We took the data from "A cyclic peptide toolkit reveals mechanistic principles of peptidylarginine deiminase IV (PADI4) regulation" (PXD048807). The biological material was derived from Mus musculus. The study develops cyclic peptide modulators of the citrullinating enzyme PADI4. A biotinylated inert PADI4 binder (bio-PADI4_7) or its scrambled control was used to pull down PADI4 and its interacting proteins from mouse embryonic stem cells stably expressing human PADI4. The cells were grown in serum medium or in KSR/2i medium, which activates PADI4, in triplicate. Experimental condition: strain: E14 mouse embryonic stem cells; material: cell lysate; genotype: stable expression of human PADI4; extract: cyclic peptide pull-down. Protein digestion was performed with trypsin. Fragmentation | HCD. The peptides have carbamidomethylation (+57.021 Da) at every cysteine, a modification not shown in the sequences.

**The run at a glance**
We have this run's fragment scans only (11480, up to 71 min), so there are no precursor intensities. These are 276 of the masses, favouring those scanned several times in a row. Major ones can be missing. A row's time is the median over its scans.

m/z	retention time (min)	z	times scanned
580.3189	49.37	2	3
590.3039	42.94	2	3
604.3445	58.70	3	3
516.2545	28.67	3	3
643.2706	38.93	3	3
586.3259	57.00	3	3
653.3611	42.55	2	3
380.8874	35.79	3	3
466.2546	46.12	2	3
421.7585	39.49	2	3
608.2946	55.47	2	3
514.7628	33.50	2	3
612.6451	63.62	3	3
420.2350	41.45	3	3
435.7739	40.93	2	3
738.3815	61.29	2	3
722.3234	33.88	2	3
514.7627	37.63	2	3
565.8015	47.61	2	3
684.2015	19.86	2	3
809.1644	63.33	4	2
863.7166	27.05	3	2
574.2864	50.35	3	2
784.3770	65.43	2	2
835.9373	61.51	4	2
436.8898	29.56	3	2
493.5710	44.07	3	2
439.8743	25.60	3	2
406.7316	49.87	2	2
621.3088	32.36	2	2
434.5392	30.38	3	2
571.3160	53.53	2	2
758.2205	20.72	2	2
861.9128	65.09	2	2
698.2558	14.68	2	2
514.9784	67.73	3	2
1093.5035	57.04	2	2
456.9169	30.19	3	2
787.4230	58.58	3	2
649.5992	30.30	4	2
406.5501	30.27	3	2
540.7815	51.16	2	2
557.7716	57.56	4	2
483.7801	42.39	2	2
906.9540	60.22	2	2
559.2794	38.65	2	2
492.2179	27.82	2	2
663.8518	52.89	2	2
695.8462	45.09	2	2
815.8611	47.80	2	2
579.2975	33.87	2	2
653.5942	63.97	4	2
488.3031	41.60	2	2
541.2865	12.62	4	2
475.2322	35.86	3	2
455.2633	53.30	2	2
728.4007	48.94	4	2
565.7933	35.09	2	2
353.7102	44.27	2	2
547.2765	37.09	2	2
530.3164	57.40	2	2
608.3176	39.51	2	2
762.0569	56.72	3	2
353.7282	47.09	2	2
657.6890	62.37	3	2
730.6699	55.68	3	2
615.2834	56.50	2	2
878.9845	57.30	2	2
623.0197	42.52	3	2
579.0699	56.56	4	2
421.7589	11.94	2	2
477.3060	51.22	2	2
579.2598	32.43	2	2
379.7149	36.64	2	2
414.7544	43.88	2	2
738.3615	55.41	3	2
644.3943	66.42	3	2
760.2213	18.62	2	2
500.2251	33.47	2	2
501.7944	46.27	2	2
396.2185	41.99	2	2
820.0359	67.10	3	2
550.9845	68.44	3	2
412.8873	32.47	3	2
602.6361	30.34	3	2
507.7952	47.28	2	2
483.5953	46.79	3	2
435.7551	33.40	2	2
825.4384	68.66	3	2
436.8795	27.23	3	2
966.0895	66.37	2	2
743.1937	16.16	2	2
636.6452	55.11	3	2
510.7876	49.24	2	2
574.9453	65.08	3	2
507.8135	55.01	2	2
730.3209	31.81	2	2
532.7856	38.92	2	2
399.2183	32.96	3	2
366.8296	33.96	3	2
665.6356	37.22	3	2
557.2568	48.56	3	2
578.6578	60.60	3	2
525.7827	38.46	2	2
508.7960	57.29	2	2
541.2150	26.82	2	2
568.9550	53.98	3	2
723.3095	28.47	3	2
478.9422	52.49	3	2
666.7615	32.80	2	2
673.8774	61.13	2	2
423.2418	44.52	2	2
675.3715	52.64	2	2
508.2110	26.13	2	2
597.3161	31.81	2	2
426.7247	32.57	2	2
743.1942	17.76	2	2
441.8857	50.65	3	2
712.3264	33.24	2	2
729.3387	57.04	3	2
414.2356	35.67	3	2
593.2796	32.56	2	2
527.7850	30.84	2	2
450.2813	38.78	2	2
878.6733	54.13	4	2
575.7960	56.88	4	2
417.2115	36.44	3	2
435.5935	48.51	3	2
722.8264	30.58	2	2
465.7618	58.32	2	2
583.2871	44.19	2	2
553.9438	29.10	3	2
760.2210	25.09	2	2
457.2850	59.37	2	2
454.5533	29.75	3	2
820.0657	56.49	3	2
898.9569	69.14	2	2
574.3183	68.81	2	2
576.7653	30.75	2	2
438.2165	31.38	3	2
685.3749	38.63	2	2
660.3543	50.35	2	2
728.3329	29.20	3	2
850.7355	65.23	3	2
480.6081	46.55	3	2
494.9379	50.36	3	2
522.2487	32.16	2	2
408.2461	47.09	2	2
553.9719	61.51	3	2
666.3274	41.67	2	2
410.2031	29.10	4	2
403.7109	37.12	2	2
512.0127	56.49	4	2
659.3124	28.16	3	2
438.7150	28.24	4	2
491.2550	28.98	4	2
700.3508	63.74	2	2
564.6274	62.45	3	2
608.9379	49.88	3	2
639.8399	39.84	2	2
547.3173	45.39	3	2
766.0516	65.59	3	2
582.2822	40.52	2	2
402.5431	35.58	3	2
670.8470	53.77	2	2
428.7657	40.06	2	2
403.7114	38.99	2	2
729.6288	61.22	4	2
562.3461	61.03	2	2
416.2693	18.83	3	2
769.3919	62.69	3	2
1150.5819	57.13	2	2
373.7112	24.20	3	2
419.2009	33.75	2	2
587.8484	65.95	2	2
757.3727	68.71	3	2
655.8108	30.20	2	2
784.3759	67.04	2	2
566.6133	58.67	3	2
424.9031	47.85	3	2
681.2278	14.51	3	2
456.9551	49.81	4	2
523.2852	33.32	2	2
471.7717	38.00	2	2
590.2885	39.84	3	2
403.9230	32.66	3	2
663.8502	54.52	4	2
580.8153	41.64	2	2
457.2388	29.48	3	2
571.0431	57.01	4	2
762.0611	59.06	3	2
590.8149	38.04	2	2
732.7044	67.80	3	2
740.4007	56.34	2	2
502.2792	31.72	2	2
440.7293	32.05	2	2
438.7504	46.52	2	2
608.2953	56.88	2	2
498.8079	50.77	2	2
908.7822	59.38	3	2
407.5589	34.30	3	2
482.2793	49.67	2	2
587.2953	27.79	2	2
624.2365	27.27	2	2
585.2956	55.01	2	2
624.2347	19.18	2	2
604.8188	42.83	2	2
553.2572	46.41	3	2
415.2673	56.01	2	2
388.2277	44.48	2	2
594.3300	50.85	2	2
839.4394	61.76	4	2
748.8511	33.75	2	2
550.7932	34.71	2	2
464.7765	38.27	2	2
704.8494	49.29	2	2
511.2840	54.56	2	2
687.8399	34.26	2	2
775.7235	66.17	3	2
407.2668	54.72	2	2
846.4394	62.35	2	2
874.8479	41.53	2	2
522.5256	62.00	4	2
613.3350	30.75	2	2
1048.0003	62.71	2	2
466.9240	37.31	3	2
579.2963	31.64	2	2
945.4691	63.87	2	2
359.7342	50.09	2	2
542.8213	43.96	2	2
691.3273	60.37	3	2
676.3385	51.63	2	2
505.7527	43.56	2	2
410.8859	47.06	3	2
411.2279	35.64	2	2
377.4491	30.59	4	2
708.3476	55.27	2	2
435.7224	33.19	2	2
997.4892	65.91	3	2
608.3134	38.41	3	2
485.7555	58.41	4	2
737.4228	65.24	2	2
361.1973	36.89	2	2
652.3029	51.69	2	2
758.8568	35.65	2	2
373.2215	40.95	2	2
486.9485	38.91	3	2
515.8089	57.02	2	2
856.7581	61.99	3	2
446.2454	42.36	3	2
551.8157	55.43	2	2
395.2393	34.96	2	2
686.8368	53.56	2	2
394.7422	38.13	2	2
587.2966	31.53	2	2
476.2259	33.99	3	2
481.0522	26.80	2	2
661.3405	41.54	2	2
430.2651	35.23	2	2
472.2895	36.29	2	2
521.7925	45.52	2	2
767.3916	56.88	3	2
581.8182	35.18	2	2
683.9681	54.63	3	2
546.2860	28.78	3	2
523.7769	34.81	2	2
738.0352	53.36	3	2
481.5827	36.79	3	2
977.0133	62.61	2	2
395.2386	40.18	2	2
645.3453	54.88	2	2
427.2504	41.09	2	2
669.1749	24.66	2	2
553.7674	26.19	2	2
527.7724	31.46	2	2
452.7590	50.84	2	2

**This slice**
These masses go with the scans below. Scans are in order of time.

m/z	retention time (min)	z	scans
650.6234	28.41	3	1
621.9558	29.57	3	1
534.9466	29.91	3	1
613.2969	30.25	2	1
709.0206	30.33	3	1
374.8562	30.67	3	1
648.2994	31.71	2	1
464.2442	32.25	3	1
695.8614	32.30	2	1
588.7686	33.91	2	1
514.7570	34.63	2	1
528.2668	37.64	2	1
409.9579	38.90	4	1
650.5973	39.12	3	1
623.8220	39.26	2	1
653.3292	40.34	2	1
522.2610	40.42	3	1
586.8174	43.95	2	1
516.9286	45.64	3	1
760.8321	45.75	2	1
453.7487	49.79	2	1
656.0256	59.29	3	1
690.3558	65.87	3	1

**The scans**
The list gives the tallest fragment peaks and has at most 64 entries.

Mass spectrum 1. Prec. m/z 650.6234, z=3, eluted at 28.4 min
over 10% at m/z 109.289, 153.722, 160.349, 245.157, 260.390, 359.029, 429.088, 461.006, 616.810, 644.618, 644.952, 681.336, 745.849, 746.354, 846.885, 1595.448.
Hits:
1. QESDEESRPQNTNYPR: 0.90
Ion assignments:
616.810	y10²⁺
681.336	y11²⁺
745.849	y12²⁺
846.885	y14²⁺
746.354	y6-H2O
644.618	p-H2O³⁺
644.952	p-NH3³⁺

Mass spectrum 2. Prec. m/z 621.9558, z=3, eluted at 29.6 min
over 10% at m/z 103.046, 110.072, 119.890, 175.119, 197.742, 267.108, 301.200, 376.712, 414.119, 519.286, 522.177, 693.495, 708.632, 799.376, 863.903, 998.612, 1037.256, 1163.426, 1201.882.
Hits:
1. HEEEHRPSDLDSGSIR: 0.90
Ion assignments:
175.119	y1
519.286	y5
799.376	y14²⁺
863.903	y15²⁺
267.108	b2
110.072	immonium H

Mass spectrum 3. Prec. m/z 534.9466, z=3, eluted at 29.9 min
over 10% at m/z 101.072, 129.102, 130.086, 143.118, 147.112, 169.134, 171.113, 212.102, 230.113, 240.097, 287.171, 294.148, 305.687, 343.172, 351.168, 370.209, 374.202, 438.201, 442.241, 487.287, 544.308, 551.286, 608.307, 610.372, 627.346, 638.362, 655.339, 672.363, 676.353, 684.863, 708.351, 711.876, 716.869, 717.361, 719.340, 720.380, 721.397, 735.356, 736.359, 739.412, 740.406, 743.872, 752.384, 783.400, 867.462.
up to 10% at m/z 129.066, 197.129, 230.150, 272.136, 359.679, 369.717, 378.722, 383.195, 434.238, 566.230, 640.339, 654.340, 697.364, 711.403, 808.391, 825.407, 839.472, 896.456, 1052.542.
Hits:
1. VADRPVTQQGLSGM[+15.9949]K: 0.99
Ion assignments:
147.112	y1
294.148	y2
351.168	y3
438.201	y4
551.286	y5
608.307	y6
736.359	y7
716.869	y13²⁺
752.384	y14²⁺
171.113	b2
442.241	b4
638.362	b6
739.412	b7
370.209	b7²⁺
867.462	b8
434.238	b8²⁺
1052.542	b10
655.339	b13²⁺
129.102	y1-H2O
130.086	y1-NH3
230.150	y2-CH4SO
287.171	y3-CH4SO
374.202	y4-CH4SO
487.287	y5-CH4SO
544.308	y6-CH4SO
672.363	y7-CH4SO
719.340	y7-NH3
359.679	y7-H2O²⁺
684.863	y13-CH4SO²⁺
708.351	y13-NH3²⁺
720.380	y14-CH4SO²⁺
743.872	y14-NH3²⁺
721.397	b7-H2O
143.118	a2
839.472	a8
169.134	internal PV-CO
197.129	internal PV
212.102	internal TQ-H2O
230.113	internal TQ
272.136	internal DR
343.172	internal ADR
101.072	immonium Q

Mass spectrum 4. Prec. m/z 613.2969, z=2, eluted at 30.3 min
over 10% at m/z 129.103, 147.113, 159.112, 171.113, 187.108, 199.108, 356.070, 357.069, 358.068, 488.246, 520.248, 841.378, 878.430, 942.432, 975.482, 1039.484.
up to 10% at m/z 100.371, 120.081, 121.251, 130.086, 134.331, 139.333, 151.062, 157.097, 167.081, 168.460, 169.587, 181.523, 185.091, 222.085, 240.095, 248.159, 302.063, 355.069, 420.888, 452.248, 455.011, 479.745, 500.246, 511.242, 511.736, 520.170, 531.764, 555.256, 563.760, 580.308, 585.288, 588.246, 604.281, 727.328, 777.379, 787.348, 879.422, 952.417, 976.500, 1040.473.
Hits:
1. VSPTNM[+15.9949]QGFTK: 0.99
Ion assignments:
147.113	y1
248.159	y2
452.248	y4
580.308	y5
841.378	y7
942.432	y8
1039.484	y9
520.248	y9²⁺
563.760	y10²⁺
187.108	b2
129.103	y1-H2O
130.086	y1-NH3
878.430	y8-CH4SO
975.482	y9-CH4SO
488.246	y9-CH4SO²⁺
511.242	y9-H2O²⁺
511.736	y9-NH3²⁺
531.764	y10-CH4SO²⁺
555.256	y10-NH3²⁺
159.112	a2
604.281	p-H2O²⁺
157.097	internal SP-CO
167.081	internal SP-H2O
171.113	internal PT-CO
185.091	internal SP
199.108	internal PT
588.246	internal PTNM[+15.9949]Q
120.081	immonium F

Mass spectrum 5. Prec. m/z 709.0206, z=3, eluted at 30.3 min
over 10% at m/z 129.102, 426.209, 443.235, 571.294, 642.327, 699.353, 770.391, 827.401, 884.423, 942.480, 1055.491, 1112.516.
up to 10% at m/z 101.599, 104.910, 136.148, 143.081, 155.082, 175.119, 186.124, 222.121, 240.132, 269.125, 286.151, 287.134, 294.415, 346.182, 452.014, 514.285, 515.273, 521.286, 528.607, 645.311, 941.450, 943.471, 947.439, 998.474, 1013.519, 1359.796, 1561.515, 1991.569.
Hits:
1. GKGTVAAAASGAAGGGGGGAGAGAPGGGR: 0.99
Ion assignments:
175.119	y1
346.182	y4
443.235	y5
222.121	y5²⁺
571.294	y7
286.151	y7²⁺
642.327	y8
699.353	y9
770.391	y10
827.401	y11
884.423	y12
941.450	y13
998.474	y14
1055.491	y15
1112.516	y16
186.124	b2
1013.519	b13
426.209	y5-NH3
143.081	internal AA
155.082	internal PG
269.125	internal PGGG
287.134	internal AASG

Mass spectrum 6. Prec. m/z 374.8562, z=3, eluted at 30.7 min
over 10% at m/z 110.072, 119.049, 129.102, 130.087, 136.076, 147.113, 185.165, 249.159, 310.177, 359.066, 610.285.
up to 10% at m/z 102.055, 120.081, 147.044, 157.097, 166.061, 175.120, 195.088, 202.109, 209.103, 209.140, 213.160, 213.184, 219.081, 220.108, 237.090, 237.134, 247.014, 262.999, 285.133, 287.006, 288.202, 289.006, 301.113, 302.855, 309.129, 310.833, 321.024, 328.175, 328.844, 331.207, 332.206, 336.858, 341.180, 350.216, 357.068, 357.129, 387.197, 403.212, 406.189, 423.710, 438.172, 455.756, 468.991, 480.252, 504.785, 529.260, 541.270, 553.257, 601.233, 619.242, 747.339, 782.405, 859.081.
Hits:
1. YLVHGNEYK: 0.99
Ion assignments:
147.113	y1
310.177	y2
553.257	y4
610.285	y5
747.339	y6
423.710	y7²⁺
480.252	y8²⁺
129.102	y1-H2O
130.087	y1-NH3
249.159	a2
185.165	internal LV-CO
195.088	internal HG
209.140	internal VH-CO
213.160	internal LV
237.134	internal VH
301.113	internal GNE
309.129	internal HGN
350.216	internal LVH
438.172	internal HGNE
102.055	immonium E
110.072	immonium H
136.076	immonium Y

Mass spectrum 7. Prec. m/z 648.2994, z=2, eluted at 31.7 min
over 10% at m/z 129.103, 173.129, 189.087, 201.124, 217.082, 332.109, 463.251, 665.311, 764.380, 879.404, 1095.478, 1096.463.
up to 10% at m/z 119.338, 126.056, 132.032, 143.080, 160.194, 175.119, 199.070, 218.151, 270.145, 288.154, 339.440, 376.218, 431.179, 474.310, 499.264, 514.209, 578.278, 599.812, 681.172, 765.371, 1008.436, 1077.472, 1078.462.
Hits:
1. SLSEDVSDSGTAK: 0.99
Ion assignments:
218.151	y2
376.218	y4
463.251	y5
578.278	y6
665.311	y7
764.380	y8
879.404	y9
1008.436	y10
1095.478	y11
201.124	b2
288.154	b3
1078.462	b11
129.103	y1-H2O
1077.472	y11-H2O
270.145	b3-H2O
514.209	b5-H2O
173.129	a2
189.087	internal SE-CO
199.070	internal SE-H2O
217.082	internal SE
332.109	internal SED
431.179	internal SEDV

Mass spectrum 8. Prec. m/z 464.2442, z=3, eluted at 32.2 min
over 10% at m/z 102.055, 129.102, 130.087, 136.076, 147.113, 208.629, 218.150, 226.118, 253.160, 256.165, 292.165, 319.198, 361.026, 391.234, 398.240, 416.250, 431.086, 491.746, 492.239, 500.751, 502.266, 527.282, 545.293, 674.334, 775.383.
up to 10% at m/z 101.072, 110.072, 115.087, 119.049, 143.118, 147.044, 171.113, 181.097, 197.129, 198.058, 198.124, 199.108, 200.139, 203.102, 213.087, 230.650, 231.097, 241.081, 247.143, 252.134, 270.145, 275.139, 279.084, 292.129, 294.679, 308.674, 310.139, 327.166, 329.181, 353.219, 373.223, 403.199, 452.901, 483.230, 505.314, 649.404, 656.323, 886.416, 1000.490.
Hits:
1. YKVPQTEEPTAK: 0.99
Ion assignments:
147.113	y1
218.150	y2
319.198	y3
416.250	y4
208.629	y4²⁺
545.293	y5
674.334	y6
775.383	y7
1000.490	y9
500.751	y9²⁺
292.165	b2
391.234	b3
308.674	b5²⁺
129.102	y1-H2O
130.087	y1-NH3
200.139	y2-H2O
398.240	y4-H2O
527.282	y5-H2O
656.323	y6-H2O
886.416	y8-NH3
491.746	y9-H2O²⁺
492.239	y9-NH3²⁺
275.139	b2-NH3
373.223	b3-H2O
171.113	internal PT-CO
181.097	internal PT-H2O
197.129	internal VP
198.124	internal PQ-CO
199.108	internal PT
203.102	internal TE-CO
213.087	internal TE-H2O
226.118	internal PQ
231.097	internal TE
252.134	internal PTA-H2O
270.145	internal PTA
327.166	internal PQT
101.072	immonium Q
102.055	immonium E
136.076	immonium Y

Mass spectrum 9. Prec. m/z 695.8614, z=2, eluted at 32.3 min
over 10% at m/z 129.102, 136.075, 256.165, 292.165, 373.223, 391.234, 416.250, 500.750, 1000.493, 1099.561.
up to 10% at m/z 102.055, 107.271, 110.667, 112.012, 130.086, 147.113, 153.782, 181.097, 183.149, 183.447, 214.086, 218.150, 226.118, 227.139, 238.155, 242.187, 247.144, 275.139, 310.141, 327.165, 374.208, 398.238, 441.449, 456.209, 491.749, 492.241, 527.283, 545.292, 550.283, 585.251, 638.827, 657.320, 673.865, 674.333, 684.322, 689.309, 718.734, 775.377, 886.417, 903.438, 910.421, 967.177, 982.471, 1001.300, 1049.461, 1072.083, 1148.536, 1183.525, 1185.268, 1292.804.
Same neutral mass as scan 8, in a different charge state and at about the same time. Shared peaks include scan 8's y1, y2, y4, y5, y6, y7, y9 and y9²⁺.
Hits:
1. YKVPQTEEPTAK: 0.99
Ion assignments:
147.113	y1
218.150	y2
416.250	y4
545.292	y5
674.333	y6
775.377	y7
903.438	y8
1000.493	y9
500.750	y9²⁺
1099.561	y10
550.283	y10²⁺
292.165	b2
391.234	b3
129.102	y1-H2O
130.086	y1-NH3
398.238	y4-H2O
527.283	y5-H2O
886.417	y8-NH3
491.749	y9-H2O²⁺
492.241	y9-NH3²⁺
275.139	b2-NH3
373.223	b3-H2O
374.208	b3-NH3
226.118	internal PQ
327.165	internal PQT
456.209	internal PQTE
585.251	internal PQTEE
102.055	immonium E
136.075	immonium Y

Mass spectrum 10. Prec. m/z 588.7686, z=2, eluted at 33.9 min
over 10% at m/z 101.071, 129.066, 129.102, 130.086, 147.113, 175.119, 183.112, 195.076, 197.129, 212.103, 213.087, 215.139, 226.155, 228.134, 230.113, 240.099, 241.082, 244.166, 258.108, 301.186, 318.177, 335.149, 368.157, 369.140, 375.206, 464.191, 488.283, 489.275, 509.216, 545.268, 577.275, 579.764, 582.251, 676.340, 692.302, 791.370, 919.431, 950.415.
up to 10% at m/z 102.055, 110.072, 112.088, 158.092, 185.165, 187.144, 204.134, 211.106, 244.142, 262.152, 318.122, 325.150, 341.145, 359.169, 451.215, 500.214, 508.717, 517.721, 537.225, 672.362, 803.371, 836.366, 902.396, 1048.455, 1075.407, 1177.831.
Hits:
1. QEQVDLECR: 0.99
Ion assignments:
175.119	y1
335.149	y2
464.191	y3
577.275	y4
692.302	y5
791.370	y6
919.431	y7
258.108	b2
158.092	y1-NH3
318.122	y2-NH3
902.396	y7-NH3
451.215	y7-H2O²⁺
240.099	b2-H2O
241.082	b2-NH3
368.157	b3-H2O
369.140	b3-NH3
582.251	b5-H2O
101.071	a1
230.113	a2
579.764	p-H2O²⁺
228.134	internal QV
102.055	immonium E
112.088	immonium R-NH3

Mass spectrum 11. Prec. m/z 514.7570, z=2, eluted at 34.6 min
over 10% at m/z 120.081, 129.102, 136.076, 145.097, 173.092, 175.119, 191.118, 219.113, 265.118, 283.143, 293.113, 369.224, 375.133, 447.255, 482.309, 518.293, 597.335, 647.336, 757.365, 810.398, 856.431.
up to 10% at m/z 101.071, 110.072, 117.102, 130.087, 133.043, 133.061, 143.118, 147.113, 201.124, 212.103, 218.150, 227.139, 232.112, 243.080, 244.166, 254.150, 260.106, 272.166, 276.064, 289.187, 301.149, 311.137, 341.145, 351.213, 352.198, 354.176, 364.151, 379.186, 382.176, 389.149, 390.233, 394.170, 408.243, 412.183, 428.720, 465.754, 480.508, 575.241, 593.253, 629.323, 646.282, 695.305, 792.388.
Hits:
1. AFYEAGTAAK: 0.99
Ion assignments:
147.113	y1
218.150	y2
289.187	y3
390.233	y4
447.255	y5
518.293	y6
647.336	y7
810.398	y8
219.113	b2
382.176	b3
129.102	y1-H2O
130.087	y1-NH3
201.124	y2-NH3
629.323	y7-H2O
792.388	y8-H2O
191.118	a2
265.118	internal YE-CO
283.143	internal FY-CO
293.113	internal YE
301.149	internal AGTA
311.137	internal FY
364.151	internal YEA
120.081	immonium F
136.076	immonium Y
Probable co-eluting peptide: TAVCDIPPR/2 at m/z 514.76, with b2 173.092, y1 175.119, y3 369.224, y4 482.309, y5 597.335, y6 757.365, y7 856.431

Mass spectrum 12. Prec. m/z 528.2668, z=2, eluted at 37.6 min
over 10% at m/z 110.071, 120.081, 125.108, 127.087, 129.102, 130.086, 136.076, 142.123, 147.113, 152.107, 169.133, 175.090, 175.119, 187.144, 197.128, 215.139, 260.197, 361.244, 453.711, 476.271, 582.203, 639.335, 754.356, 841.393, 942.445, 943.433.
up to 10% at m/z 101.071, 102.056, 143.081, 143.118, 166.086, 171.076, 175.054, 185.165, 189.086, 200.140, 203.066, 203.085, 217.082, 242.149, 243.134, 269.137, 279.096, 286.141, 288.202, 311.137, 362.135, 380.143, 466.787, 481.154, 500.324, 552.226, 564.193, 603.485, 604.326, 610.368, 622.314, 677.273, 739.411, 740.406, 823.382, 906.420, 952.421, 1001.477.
Hits:
1. LTSDYDTLK: 0.99
Ion assignments:
147.113	y1
260.197	y2
361.244	y3
476.271	y4
639.335	y5
754.356	y6
841.393	y7
942.445	y8
215.139	b2
129.102	y1-H2O
130.086	y1-NH3
622.314	y5-NH3
823.382	y7-H2O
197.128	b2-H2O
677.273	b6-H2O
187.144	a2
171.076	internal TS-H2O
189.086	internal TS
203.066	internal SD
217.082	internal DT
279.096	internal DY
362.135	internal YDT-H2O
380.143	internal YDT
481.154	internal SDYD
136.076	immonium Y

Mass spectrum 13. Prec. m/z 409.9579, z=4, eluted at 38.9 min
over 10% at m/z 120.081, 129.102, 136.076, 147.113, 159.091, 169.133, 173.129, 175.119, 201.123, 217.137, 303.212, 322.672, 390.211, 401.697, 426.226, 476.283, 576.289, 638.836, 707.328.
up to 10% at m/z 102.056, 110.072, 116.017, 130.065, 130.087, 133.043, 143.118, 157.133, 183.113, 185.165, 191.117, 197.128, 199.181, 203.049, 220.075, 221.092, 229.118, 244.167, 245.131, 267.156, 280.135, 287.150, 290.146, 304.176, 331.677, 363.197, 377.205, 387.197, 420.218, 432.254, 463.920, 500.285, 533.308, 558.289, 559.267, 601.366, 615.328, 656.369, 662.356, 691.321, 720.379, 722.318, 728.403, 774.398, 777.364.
Hits:
1. CSLFRPVDETEKR: 0.99
Ion assignments:
175.119	y1
303.212	y2
432.254	y3
533.308	y4
267.156	y4²⁺
662.356	y5
331.677	y5²⁺
777.364	y6
377.205	y9³⁺
638.836	y10²⁺
426.226	y10³⁺
463.920	y11³⁺
322.672	y5-H2O²⁺
133.043	a1
220.075	a2
102.056	immonium E
120.081	immonium F

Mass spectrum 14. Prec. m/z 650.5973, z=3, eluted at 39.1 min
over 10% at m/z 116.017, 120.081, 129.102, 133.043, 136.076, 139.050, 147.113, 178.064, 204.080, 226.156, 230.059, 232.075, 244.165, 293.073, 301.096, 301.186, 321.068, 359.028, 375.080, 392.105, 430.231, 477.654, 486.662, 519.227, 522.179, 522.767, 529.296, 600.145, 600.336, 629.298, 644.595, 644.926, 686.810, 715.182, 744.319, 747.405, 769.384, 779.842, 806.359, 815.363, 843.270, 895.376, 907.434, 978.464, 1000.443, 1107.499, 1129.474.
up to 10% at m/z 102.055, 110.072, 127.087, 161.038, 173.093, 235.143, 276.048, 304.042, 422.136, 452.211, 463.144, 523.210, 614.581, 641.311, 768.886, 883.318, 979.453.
Hits:
1. CCAADDKEACFAVEGPK, carrying a sodium ion in place of a proton (+21.982 Da) at an undetermined site: 0.90
Ion assignments:
147.113	y1
244.165	y2
301.186	y3
430.231	y4
529.296	y5
600.336	y6
747.405	y7
907.434	y8
978.464	y9
1107.499	y10
744.319	y13²⁺
779.842	y14²⁺
815.363	y15²⁺
895.376	y16²⁺
321.068	b2
392.105	b3
463.144	b4
600.145	b5
715.182	b6
843.270	b7
422.136	b7²⁺
486.662	b8²⁺
522.179	b9²⁺
129.102	y1-H2O
226.156	y2-H2O
806.359	y15-H2O²⁺
477.654	b8-H2O²⁺
133.043	a1
293.073	a2
644.595	p-H2O³⁺
644.926	p-NH3³⁺
204.080	internal CA-CO
232.075	internal CA
102.055	immonium E
120.081	immonium F

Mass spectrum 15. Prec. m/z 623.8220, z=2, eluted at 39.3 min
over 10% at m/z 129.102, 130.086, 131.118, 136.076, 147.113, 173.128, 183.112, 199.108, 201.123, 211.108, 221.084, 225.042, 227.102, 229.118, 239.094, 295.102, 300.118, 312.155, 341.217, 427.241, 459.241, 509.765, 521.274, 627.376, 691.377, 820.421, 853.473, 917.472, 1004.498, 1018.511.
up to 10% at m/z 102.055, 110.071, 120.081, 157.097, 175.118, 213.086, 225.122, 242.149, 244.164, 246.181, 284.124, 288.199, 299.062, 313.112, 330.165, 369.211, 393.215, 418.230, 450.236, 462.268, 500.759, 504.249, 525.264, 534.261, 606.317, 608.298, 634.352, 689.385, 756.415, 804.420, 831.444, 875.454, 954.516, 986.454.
Hits:
1. EVTPEGLQM[+15.9949]VK: 0.99
Ion assignments:
147.113	y1
246.181	y2
393.215	y3
521.274	y4
634.352	y5
691.377	y6
820.421	y7
917.472	y8
459.241	y8²⁺
1018.511	y9
509.765	y9²⁺
229.118	b2
330.165	b3
129.102	y1-H2O
130.086	y1-NH3
504.249	y4-NH3
627.376	y6-CH4SO
853.473	y8-CH4SO
427.241	y8-CH4SO²⁺
450.236	y8-H2O²⁺
500.759	y9-H2O²⁺
211.108	b2-H2O
312.155	b3-H2O
102.055	a1
201.123	a2
199.108	internal TP
227.102	internal PE
242.149	internal LQ
284.124	internal PEG
525.264	internal PEGLQ

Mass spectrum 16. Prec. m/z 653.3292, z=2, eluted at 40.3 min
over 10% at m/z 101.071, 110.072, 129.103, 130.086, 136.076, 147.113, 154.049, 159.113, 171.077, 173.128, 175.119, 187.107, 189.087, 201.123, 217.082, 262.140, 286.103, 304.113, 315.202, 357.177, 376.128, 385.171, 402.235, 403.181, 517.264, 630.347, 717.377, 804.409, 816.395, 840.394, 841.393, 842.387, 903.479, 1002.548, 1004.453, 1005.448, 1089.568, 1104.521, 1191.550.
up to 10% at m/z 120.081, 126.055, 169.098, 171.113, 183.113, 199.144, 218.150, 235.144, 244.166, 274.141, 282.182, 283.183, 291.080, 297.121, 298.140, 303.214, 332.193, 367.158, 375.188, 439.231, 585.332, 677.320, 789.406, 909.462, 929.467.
Hits:
1. SESVVSSLDSPAK: 0.99
Ion assignments:
147.113	y1
218.150	y2
315.202	y3
402.235	y4
517.264	y5
630.347	y6
717.377	y7
804.409	y8
903.479	y9
1002.548	y10
1089.568	y11
217.082	b2
304.113	b3
403.181	b4
789.406	b8
129.103	y1-H2O
130.086	y1-NH3
201.123	y2-NH3
286.103	b3-H2O
385.171	b4-H2O
189.087	a2
375.188	a4
159.113	internal SV-CO
169.098	internal PA
187.107	internal SV
199.144	internal VV
274.141	internal VSS

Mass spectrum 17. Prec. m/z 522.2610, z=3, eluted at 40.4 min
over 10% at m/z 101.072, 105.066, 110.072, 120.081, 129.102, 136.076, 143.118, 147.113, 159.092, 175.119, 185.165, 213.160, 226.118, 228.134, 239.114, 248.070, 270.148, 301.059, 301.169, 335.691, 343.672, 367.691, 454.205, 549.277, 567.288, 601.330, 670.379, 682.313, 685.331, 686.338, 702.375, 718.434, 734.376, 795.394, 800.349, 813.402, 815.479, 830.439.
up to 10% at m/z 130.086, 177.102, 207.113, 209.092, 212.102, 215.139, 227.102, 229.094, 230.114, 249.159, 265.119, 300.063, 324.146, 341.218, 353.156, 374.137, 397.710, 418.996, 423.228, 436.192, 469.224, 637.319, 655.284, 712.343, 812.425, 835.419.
Hits:
1. THNTLYTPEM[+15.9949]LTK: 0.99
Ion assignments:
147.113	y1
637.319	y5
734.376	y6
367.691	y6²⁺
835.419	y7
239.114	b2
353.156	b3
454.205	b4
567.288	b5
129.102	y1-H2O
130.086	y1-NH3
670.379	y6-CH4SO
335.691	y6-CH4SO²⁺
436.192	b4-H2O
549.277	b5-H2O
712.343	b6-H2O
209.092	internal PE-H2O
215.139	internal TL
227.102	internal PE
265.119	internal YT
374.137	internal PEM[+15.9949]
110.072	immonium H
136.076	immonium Y

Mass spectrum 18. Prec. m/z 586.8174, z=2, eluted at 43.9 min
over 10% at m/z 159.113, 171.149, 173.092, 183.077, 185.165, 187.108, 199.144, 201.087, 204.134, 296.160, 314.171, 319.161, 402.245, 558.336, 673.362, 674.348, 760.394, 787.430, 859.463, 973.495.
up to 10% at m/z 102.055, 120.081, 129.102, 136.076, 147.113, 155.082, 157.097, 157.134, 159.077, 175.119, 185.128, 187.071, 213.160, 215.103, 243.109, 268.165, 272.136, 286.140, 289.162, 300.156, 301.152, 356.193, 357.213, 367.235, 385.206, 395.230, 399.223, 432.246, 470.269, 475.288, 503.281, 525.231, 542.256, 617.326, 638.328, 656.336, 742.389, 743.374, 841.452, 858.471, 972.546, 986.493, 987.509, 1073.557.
Hits:
1. EALVSDGVLNR: 0.99
Ion assignments:
175.119	y1
289.162	y2
402.245	y3
558.336	y5
673.362	y6
760.394	y7
859.463	y8
972.546	y9
201.087	b2
314.171	b3
272.136	y2-NH3
656.336	y6-NH3
742.389	y7-H2O
743.374	y7-NH3
841.452	y8-H2O
183.077	b2-H2O
296.160	b3-H2O
395.230	b4-H2O
102.055	a1
173.092	a2
129.102	internal GV-CO
157.097	internal GV
157.134	internal AL-CO
159.113	internal VS-CO
185.128	internal AL
185.165	internal LV-CO
187.108	internal VS
213.160	internal LV
385.206	internal DGVL

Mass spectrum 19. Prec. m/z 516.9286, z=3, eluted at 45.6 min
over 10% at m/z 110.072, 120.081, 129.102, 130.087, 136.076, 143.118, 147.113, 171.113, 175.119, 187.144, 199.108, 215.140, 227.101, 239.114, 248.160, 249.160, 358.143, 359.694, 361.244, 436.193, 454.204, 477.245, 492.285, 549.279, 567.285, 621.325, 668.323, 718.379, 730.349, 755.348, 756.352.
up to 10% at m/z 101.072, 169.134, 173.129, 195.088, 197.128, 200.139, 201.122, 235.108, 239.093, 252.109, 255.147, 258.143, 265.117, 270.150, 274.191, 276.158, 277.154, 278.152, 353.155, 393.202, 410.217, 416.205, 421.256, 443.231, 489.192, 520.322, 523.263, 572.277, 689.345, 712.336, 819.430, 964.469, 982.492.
Compared with scan 17, the neutral mass is about 16.00 Da lighter. Recurring here: scan 17's b2, b3, b4, b5 and y1. Shifted by that mass, divided by the ion's charge: scan 17's y5 to 621.325, y6 to 718.379, y6²⁺ to 359.694, y7 to 819.430.
Hits:
1. THNTLYTPEMLTK: 0.99
Ion assignments:
147.113	y1
248.160	y2
361.244	y3
492.285	y4
621.325	y5
718.379	y6
359.694	y6²⁺
819.430	y7
410.217	y7²⁺
982.492	y8
239.114	b2
353.155	b3
454.204	b4
567.285	b5
730.349	b6
416.205	b7²⁺
129.102	y1-H2O
130.087	y1-NH3
436.193	b4-H2O
549.279	b5-H2O
712.336	b6-H2O
171.113	internal TP-CO
187.144	internal TL-CO
197.128	internal TL-H2O
199.108	internal TP
215.140	internal TL
227.101	internal PE
249.160	internal LY-CO
252.109	internal HN
265.117	internal YT
277.154	internal LY
358.143	internal PEM
572.277	internal PEMLT
110.072	immonium H
136.076	immonium Y

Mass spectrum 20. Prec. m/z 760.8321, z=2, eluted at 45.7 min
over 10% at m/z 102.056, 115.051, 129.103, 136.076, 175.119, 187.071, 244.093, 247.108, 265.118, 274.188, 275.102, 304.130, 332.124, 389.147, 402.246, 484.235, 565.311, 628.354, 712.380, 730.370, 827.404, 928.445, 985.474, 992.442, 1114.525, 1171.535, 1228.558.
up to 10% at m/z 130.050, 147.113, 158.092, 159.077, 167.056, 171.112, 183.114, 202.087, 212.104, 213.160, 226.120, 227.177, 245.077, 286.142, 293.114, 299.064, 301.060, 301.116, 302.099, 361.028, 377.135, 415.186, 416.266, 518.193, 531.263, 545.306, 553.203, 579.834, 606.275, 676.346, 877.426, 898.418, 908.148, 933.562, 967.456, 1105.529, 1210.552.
Hits:
1. EYGGEGTDFYQVR: 0.90
Ion assignments:
175.119	y1
274.188	y2
402.246	y3
565.311	y4
712.380	y5
827.404	y6
928.445	y7
985.474	y8
1114.525	y9
1171.535	y10
1228.558	y11
293.114	b2
158.092	y1-NH3
967.456	y8-H2O
484.235	y8-H2O²⁺
1210.552	y11-H2O
606.275	y11-NH3²⁺
275.102	b2-H2O
332.124	b3-H2O
389.147	b4-H2O
518.193	b5-H2O
102.056	a1
265.118	a2
115.051	internal GG
159.077	internal GT
187.071	internal GE
244.093	internal GGE
301.116	internal GGEG
136.076	immonium Y
Probable co-eluting peptide: IGDELDSNMELQR/2 at m/z 760.36, with b2 171.112, b3 286.142, y4 545.306, y5 676.346, y7 877.426, y8 992.442, y9 1105.529

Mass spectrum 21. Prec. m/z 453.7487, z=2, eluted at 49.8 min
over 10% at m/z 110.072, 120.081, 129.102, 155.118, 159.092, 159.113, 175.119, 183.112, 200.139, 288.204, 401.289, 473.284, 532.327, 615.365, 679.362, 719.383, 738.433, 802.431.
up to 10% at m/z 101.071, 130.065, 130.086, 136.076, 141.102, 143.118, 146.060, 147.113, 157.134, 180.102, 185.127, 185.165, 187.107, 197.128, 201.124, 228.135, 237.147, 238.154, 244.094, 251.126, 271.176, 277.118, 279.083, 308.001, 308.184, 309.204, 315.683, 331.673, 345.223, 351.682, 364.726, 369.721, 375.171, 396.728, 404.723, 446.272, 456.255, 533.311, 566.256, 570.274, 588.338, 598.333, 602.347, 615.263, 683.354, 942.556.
Hits:
1. NIM[+15.9949]MLLR: 0.99
Ion assignments:
175.119	y1
288.204	y2
401.289	y3
532.327	y4
679.362	y5
396.728	y6²⁺
228.135	b2
375.171	b3
271.176	y2-NH3
615.365	y5-CH4SO
331.673	y5-NH3²⁺
364.726	y6-CH4SO²⁺
200.139	a2

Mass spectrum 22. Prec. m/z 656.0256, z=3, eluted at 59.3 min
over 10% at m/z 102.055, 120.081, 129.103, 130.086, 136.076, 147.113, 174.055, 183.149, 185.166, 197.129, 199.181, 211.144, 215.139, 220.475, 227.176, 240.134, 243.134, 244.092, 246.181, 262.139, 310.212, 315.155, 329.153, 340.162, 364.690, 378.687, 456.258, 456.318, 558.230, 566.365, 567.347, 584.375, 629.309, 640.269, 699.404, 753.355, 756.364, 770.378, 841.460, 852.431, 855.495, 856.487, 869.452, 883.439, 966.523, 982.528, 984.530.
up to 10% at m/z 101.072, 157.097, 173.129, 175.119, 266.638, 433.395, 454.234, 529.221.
Hits:
1. VPAGNW[+31.9898]VLIEGVDQPIVK: 0.85
Ion assignments:
147.113	y1
246.181	y2
456.318	y4
584.375	y5
699.404	y6
855.495	y8
984.530	y9
197.129	b2
756.364	b7
869.452	b8
982.528	b9
129.103	y1-H2O
130.086	y1-NH3
567.347	y5-NH3
966.523	y9-H2O
640.269	b6-NH3
852.431	b8-NH3
841.460	a8
157.097	internal GV
183.149	internal PI-CO
199.181	internal LI-CO
211.144	internal PI
215.139	internal IE-CO
227.176	internal LI
243.134	internal IE
244.092	internal DQ
310.212	internal PIV
340.162	internal PAGN
558.230	internal PAGNW[+31.9898]
101.072	immonium Q
102.055	immonium E

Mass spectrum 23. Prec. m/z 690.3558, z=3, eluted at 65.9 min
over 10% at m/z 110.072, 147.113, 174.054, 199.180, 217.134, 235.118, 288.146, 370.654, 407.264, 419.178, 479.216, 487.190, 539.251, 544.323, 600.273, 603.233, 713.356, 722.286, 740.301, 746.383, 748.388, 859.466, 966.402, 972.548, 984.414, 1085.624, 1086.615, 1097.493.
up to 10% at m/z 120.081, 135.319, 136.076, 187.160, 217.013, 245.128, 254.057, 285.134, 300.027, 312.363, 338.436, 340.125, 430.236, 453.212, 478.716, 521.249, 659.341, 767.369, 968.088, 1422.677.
Hits:
1. HPASEW[+31.9898]PFLIISDHFLK: 0.85
Ion assignments:
147.113	y1
407.264	y3
544.323	y4
659.341	y5
746.383	y6
859.466	y7
430.236	y7²⁺
972.548	y8
1085.624	y9
235.118	b2
740.301	b6
370.654	b6²⁺
419.178	b7²⁺
984.414	b8
1097.493	b9
288.146	b3-H2O
722.286	b6-H2O
966.402	b8-H2O
217.134	internal PF-CO
245.128	internal PF
285.134	internal HF
340.125	internal SDH
487.190	internal SDHF
110.072	immonium H
120.081	immonium F

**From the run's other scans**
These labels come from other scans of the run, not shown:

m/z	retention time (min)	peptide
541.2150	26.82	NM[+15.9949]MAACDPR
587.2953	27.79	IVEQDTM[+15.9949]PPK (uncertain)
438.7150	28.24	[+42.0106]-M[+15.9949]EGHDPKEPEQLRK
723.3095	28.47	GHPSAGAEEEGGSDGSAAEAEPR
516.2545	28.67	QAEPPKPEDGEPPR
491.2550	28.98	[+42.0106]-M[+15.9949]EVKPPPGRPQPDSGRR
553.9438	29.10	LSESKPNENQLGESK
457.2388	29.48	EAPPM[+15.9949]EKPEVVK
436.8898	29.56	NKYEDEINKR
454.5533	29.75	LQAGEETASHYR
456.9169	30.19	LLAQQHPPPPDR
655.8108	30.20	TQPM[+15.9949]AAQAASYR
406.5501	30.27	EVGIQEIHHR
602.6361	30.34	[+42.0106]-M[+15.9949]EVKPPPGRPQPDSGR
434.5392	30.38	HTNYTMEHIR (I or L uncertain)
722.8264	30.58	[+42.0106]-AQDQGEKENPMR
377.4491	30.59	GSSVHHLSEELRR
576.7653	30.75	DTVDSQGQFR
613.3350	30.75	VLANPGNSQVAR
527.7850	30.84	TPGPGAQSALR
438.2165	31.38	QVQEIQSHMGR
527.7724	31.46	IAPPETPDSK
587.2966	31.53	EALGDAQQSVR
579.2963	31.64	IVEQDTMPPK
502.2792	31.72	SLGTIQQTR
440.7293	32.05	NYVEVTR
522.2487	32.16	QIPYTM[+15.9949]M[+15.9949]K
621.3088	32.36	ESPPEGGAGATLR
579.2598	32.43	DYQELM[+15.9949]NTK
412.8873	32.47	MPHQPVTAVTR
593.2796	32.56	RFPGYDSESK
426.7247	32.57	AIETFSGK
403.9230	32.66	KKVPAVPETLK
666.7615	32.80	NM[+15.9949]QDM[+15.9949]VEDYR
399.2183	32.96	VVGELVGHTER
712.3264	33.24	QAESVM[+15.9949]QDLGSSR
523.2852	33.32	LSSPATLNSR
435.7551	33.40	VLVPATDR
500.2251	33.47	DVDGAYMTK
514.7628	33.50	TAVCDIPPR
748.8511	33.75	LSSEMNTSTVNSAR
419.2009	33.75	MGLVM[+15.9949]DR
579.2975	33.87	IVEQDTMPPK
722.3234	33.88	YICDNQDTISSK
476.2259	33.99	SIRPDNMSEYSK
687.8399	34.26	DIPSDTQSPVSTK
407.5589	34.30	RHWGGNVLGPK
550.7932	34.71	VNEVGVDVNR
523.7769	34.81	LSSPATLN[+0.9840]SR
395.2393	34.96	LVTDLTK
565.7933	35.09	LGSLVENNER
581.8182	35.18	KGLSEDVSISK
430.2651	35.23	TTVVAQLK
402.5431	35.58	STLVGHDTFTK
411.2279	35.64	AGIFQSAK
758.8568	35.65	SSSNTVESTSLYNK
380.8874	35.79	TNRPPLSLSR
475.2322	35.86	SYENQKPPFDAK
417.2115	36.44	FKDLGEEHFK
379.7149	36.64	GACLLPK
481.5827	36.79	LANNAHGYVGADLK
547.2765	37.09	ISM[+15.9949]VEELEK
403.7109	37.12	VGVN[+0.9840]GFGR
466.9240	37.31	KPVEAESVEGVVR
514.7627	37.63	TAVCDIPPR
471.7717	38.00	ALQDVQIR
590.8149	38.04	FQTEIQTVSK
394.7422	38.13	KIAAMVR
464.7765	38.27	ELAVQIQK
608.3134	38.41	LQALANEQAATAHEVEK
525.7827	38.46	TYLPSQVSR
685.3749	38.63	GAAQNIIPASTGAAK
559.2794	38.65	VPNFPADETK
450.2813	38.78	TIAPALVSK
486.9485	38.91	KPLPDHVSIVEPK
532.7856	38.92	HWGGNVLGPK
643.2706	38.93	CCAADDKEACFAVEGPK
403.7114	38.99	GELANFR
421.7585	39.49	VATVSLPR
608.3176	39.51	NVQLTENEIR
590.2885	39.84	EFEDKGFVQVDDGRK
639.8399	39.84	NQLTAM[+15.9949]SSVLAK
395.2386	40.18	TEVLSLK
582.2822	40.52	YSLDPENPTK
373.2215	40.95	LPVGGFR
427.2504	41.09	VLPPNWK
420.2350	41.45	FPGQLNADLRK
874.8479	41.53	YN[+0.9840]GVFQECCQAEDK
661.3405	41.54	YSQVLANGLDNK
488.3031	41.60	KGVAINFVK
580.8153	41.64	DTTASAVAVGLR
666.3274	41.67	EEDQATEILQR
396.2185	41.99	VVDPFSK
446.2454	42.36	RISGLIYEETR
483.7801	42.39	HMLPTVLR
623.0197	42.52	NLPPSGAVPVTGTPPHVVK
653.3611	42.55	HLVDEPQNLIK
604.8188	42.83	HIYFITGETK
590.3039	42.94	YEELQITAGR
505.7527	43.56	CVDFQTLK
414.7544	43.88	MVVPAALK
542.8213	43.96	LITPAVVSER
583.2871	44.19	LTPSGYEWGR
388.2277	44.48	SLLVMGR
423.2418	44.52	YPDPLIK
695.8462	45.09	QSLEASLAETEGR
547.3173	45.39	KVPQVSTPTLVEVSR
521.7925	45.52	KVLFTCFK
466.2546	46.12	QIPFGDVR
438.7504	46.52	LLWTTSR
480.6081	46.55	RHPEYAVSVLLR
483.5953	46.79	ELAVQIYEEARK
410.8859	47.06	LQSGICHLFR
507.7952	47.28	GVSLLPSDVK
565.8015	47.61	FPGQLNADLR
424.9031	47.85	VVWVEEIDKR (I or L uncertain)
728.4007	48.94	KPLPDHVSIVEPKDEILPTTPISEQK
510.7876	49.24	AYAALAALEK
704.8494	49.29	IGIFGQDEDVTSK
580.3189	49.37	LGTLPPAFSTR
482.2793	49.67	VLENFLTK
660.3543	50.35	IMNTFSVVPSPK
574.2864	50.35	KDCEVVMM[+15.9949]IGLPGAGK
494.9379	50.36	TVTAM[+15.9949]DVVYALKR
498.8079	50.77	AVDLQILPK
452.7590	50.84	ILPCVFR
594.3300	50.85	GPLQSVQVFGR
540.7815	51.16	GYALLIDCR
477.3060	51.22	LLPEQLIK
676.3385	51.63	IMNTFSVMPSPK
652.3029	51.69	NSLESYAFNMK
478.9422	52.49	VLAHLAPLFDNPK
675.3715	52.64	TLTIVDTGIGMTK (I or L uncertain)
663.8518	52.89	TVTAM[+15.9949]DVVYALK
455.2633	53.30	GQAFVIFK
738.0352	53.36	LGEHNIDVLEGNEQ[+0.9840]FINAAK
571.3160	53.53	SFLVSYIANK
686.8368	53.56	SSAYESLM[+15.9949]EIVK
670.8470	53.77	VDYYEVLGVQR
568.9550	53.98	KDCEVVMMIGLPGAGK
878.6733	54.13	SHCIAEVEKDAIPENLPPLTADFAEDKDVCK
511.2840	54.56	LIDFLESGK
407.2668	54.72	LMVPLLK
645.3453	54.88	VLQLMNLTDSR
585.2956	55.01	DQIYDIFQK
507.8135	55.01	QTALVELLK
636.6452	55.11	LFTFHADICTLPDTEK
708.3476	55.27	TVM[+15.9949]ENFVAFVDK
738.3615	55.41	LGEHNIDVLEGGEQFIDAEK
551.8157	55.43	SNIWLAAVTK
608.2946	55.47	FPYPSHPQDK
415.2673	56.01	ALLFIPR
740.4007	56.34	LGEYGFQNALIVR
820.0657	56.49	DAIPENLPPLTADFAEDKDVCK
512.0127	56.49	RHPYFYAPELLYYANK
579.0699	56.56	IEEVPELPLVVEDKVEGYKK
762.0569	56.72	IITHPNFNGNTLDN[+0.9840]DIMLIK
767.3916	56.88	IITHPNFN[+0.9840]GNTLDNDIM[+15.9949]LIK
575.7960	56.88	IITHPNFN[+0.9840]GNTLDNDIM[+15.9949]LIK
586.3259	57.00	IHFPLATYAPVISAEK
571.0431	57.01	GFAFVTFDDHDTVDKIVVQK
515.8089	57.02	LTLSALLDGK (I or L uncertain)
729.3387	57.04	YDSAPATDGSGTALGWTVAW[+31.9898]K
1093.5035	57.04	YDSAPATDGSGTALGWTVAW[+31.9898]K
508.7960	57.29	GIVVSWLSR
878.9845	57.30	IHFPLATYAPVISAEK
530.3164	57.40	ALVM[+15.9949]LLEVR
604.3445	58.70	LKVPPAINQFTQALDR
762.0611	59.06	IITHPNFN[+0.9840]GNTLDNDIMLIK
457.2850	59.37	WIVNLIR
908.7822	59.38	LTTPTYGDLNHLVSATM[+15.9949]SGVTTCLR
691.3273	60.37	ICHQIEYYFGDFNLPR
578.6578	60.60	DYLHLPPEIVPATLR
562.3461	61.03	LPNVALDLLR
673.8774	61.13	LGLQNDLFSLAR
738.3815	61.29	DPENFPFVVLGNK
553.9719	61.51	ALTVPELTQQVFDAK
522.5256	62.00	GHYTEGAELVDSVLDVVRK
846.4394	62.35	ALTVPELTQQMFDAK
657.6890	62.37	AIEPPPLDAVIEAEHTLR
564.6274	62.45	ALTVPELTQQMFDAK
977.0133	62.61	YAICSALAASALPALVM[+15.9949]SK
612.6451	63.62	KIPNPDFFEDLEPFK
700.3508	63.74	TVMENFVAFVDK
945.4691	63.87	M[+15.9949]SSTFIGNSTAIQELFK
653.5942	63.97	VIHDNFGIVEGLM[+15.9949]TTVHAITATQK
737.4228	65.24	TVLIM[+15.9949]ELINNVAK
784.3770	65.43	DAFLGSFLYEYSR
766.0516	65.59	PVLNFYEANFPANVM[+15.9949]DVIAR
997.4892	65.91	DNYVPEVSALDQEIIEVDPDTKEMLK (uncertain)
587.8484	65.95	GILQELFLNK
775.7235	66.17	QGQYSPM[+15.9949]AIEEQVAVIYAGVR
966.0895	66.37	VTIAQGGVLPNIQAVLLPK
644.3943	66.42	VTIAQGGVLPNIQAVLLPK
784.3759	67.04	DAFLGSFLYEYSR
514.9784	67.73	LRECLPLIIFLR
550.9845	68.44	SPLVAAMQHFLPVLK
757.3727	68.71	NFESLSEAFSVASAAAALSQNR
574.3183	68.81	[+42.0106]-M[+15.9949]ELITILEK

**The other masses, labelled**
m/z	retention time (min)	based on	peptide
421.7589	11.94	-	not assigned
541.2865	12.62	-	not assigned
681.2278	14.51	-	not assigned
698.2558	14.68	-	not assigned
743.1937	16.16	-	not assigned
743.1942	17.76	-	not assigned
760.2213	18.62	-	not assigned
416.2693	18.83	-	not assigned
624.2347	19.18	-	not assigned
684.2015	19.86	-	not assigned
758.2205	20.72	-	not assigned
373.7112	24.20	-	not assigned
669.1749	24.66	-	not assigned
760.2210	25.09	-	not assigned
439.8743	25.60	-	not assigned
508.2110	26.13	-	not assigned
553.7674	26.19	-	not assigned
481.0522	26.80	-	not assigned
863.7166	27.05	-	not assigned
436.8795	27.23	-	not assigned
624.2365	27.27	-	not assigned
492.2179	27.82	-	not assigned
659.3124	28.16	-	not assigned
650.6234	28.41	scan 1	QESDEESRPQNTNYPR
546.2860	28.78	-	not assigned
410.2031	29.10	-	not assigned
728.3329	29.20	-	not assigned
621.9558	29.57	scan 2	HEEEHRPSDLDSGSIR
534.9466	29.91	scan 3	VADRPVTQQGLSGM[+15.9949]K
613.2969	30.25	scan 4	VSPTNM[+15.9949]QGFTK
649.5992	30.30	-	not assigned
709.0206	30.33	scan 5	GKGTVAAAASGAAGGGGGGAGAGAPGGGR
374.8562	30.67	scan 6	YLVHGNEYK
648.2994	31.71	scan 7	SLSEDVSDSGTAK
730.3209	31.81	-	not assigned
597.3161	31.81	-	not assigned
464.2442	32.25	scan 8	YKVPQTEEPTAK
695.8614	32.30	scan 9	YKVPQTEEPTAK
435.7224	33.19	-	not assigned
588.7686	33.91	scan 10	QEQVDLECR
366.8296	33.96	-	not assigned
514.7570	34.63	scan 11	AFYEAGTAAK
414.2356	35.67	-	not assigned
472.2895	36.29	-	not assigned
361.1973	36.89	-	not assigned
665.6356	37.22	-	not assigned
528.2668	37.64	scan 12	LTSDYDTLK
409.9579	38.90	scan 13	CSLFRPVDETEKR
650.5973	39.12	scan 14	CCAADDKEACFAVEGPK with a sodium ion in place of a proton (+21.982 Da) (unlocalised)
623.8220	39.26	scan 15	EVTPEGLQM[+15.9949]VK
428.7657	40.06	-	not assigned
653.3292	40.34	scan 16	SESVVSSLDSPAK
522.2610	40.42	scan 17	THNTLYTPEM[+15.9949]LTK
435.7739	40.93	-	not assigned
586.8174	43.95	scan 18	EALVSDGVLNR
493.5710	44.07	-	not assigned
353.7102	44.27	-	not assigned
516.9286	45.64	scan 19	THNTLYTPEMLTK
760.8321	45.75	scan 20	EYGGEGTDFYQVR
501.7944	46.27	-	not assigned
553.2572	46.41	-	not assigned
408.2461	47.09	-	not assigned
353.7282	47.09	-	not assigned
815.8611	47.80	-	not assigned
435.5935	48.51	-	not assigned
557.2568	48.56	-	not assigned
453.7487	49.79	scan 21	NIM[+15.9949]MLLR
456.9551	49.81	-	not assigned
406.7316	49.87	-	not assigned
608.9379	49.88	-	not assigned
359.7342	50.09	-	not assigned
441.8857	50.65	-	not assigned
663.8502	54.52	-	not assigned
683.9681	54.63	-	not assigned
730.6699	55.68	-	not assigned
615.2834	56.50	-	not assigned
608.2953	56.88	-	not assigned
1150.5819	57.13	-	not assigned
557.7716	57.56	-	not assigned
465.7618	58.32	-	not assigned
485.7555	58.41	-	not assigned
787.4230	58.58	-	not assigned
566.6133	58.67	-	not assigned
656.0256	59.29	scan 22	VPAGNW[+31.9898]VLIEGVDQPIVK
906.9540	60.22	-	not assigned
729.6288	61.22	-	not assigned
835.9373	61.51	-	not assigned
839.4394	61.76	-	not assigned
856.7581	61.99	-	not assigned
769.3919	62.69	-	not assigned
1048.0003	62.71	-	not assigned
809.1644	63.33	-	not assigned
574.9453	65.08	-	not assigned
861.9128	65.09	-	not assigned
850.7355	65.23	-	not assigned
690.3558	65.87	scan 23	HPASEW[+31.9898]PFLIISDHFLK
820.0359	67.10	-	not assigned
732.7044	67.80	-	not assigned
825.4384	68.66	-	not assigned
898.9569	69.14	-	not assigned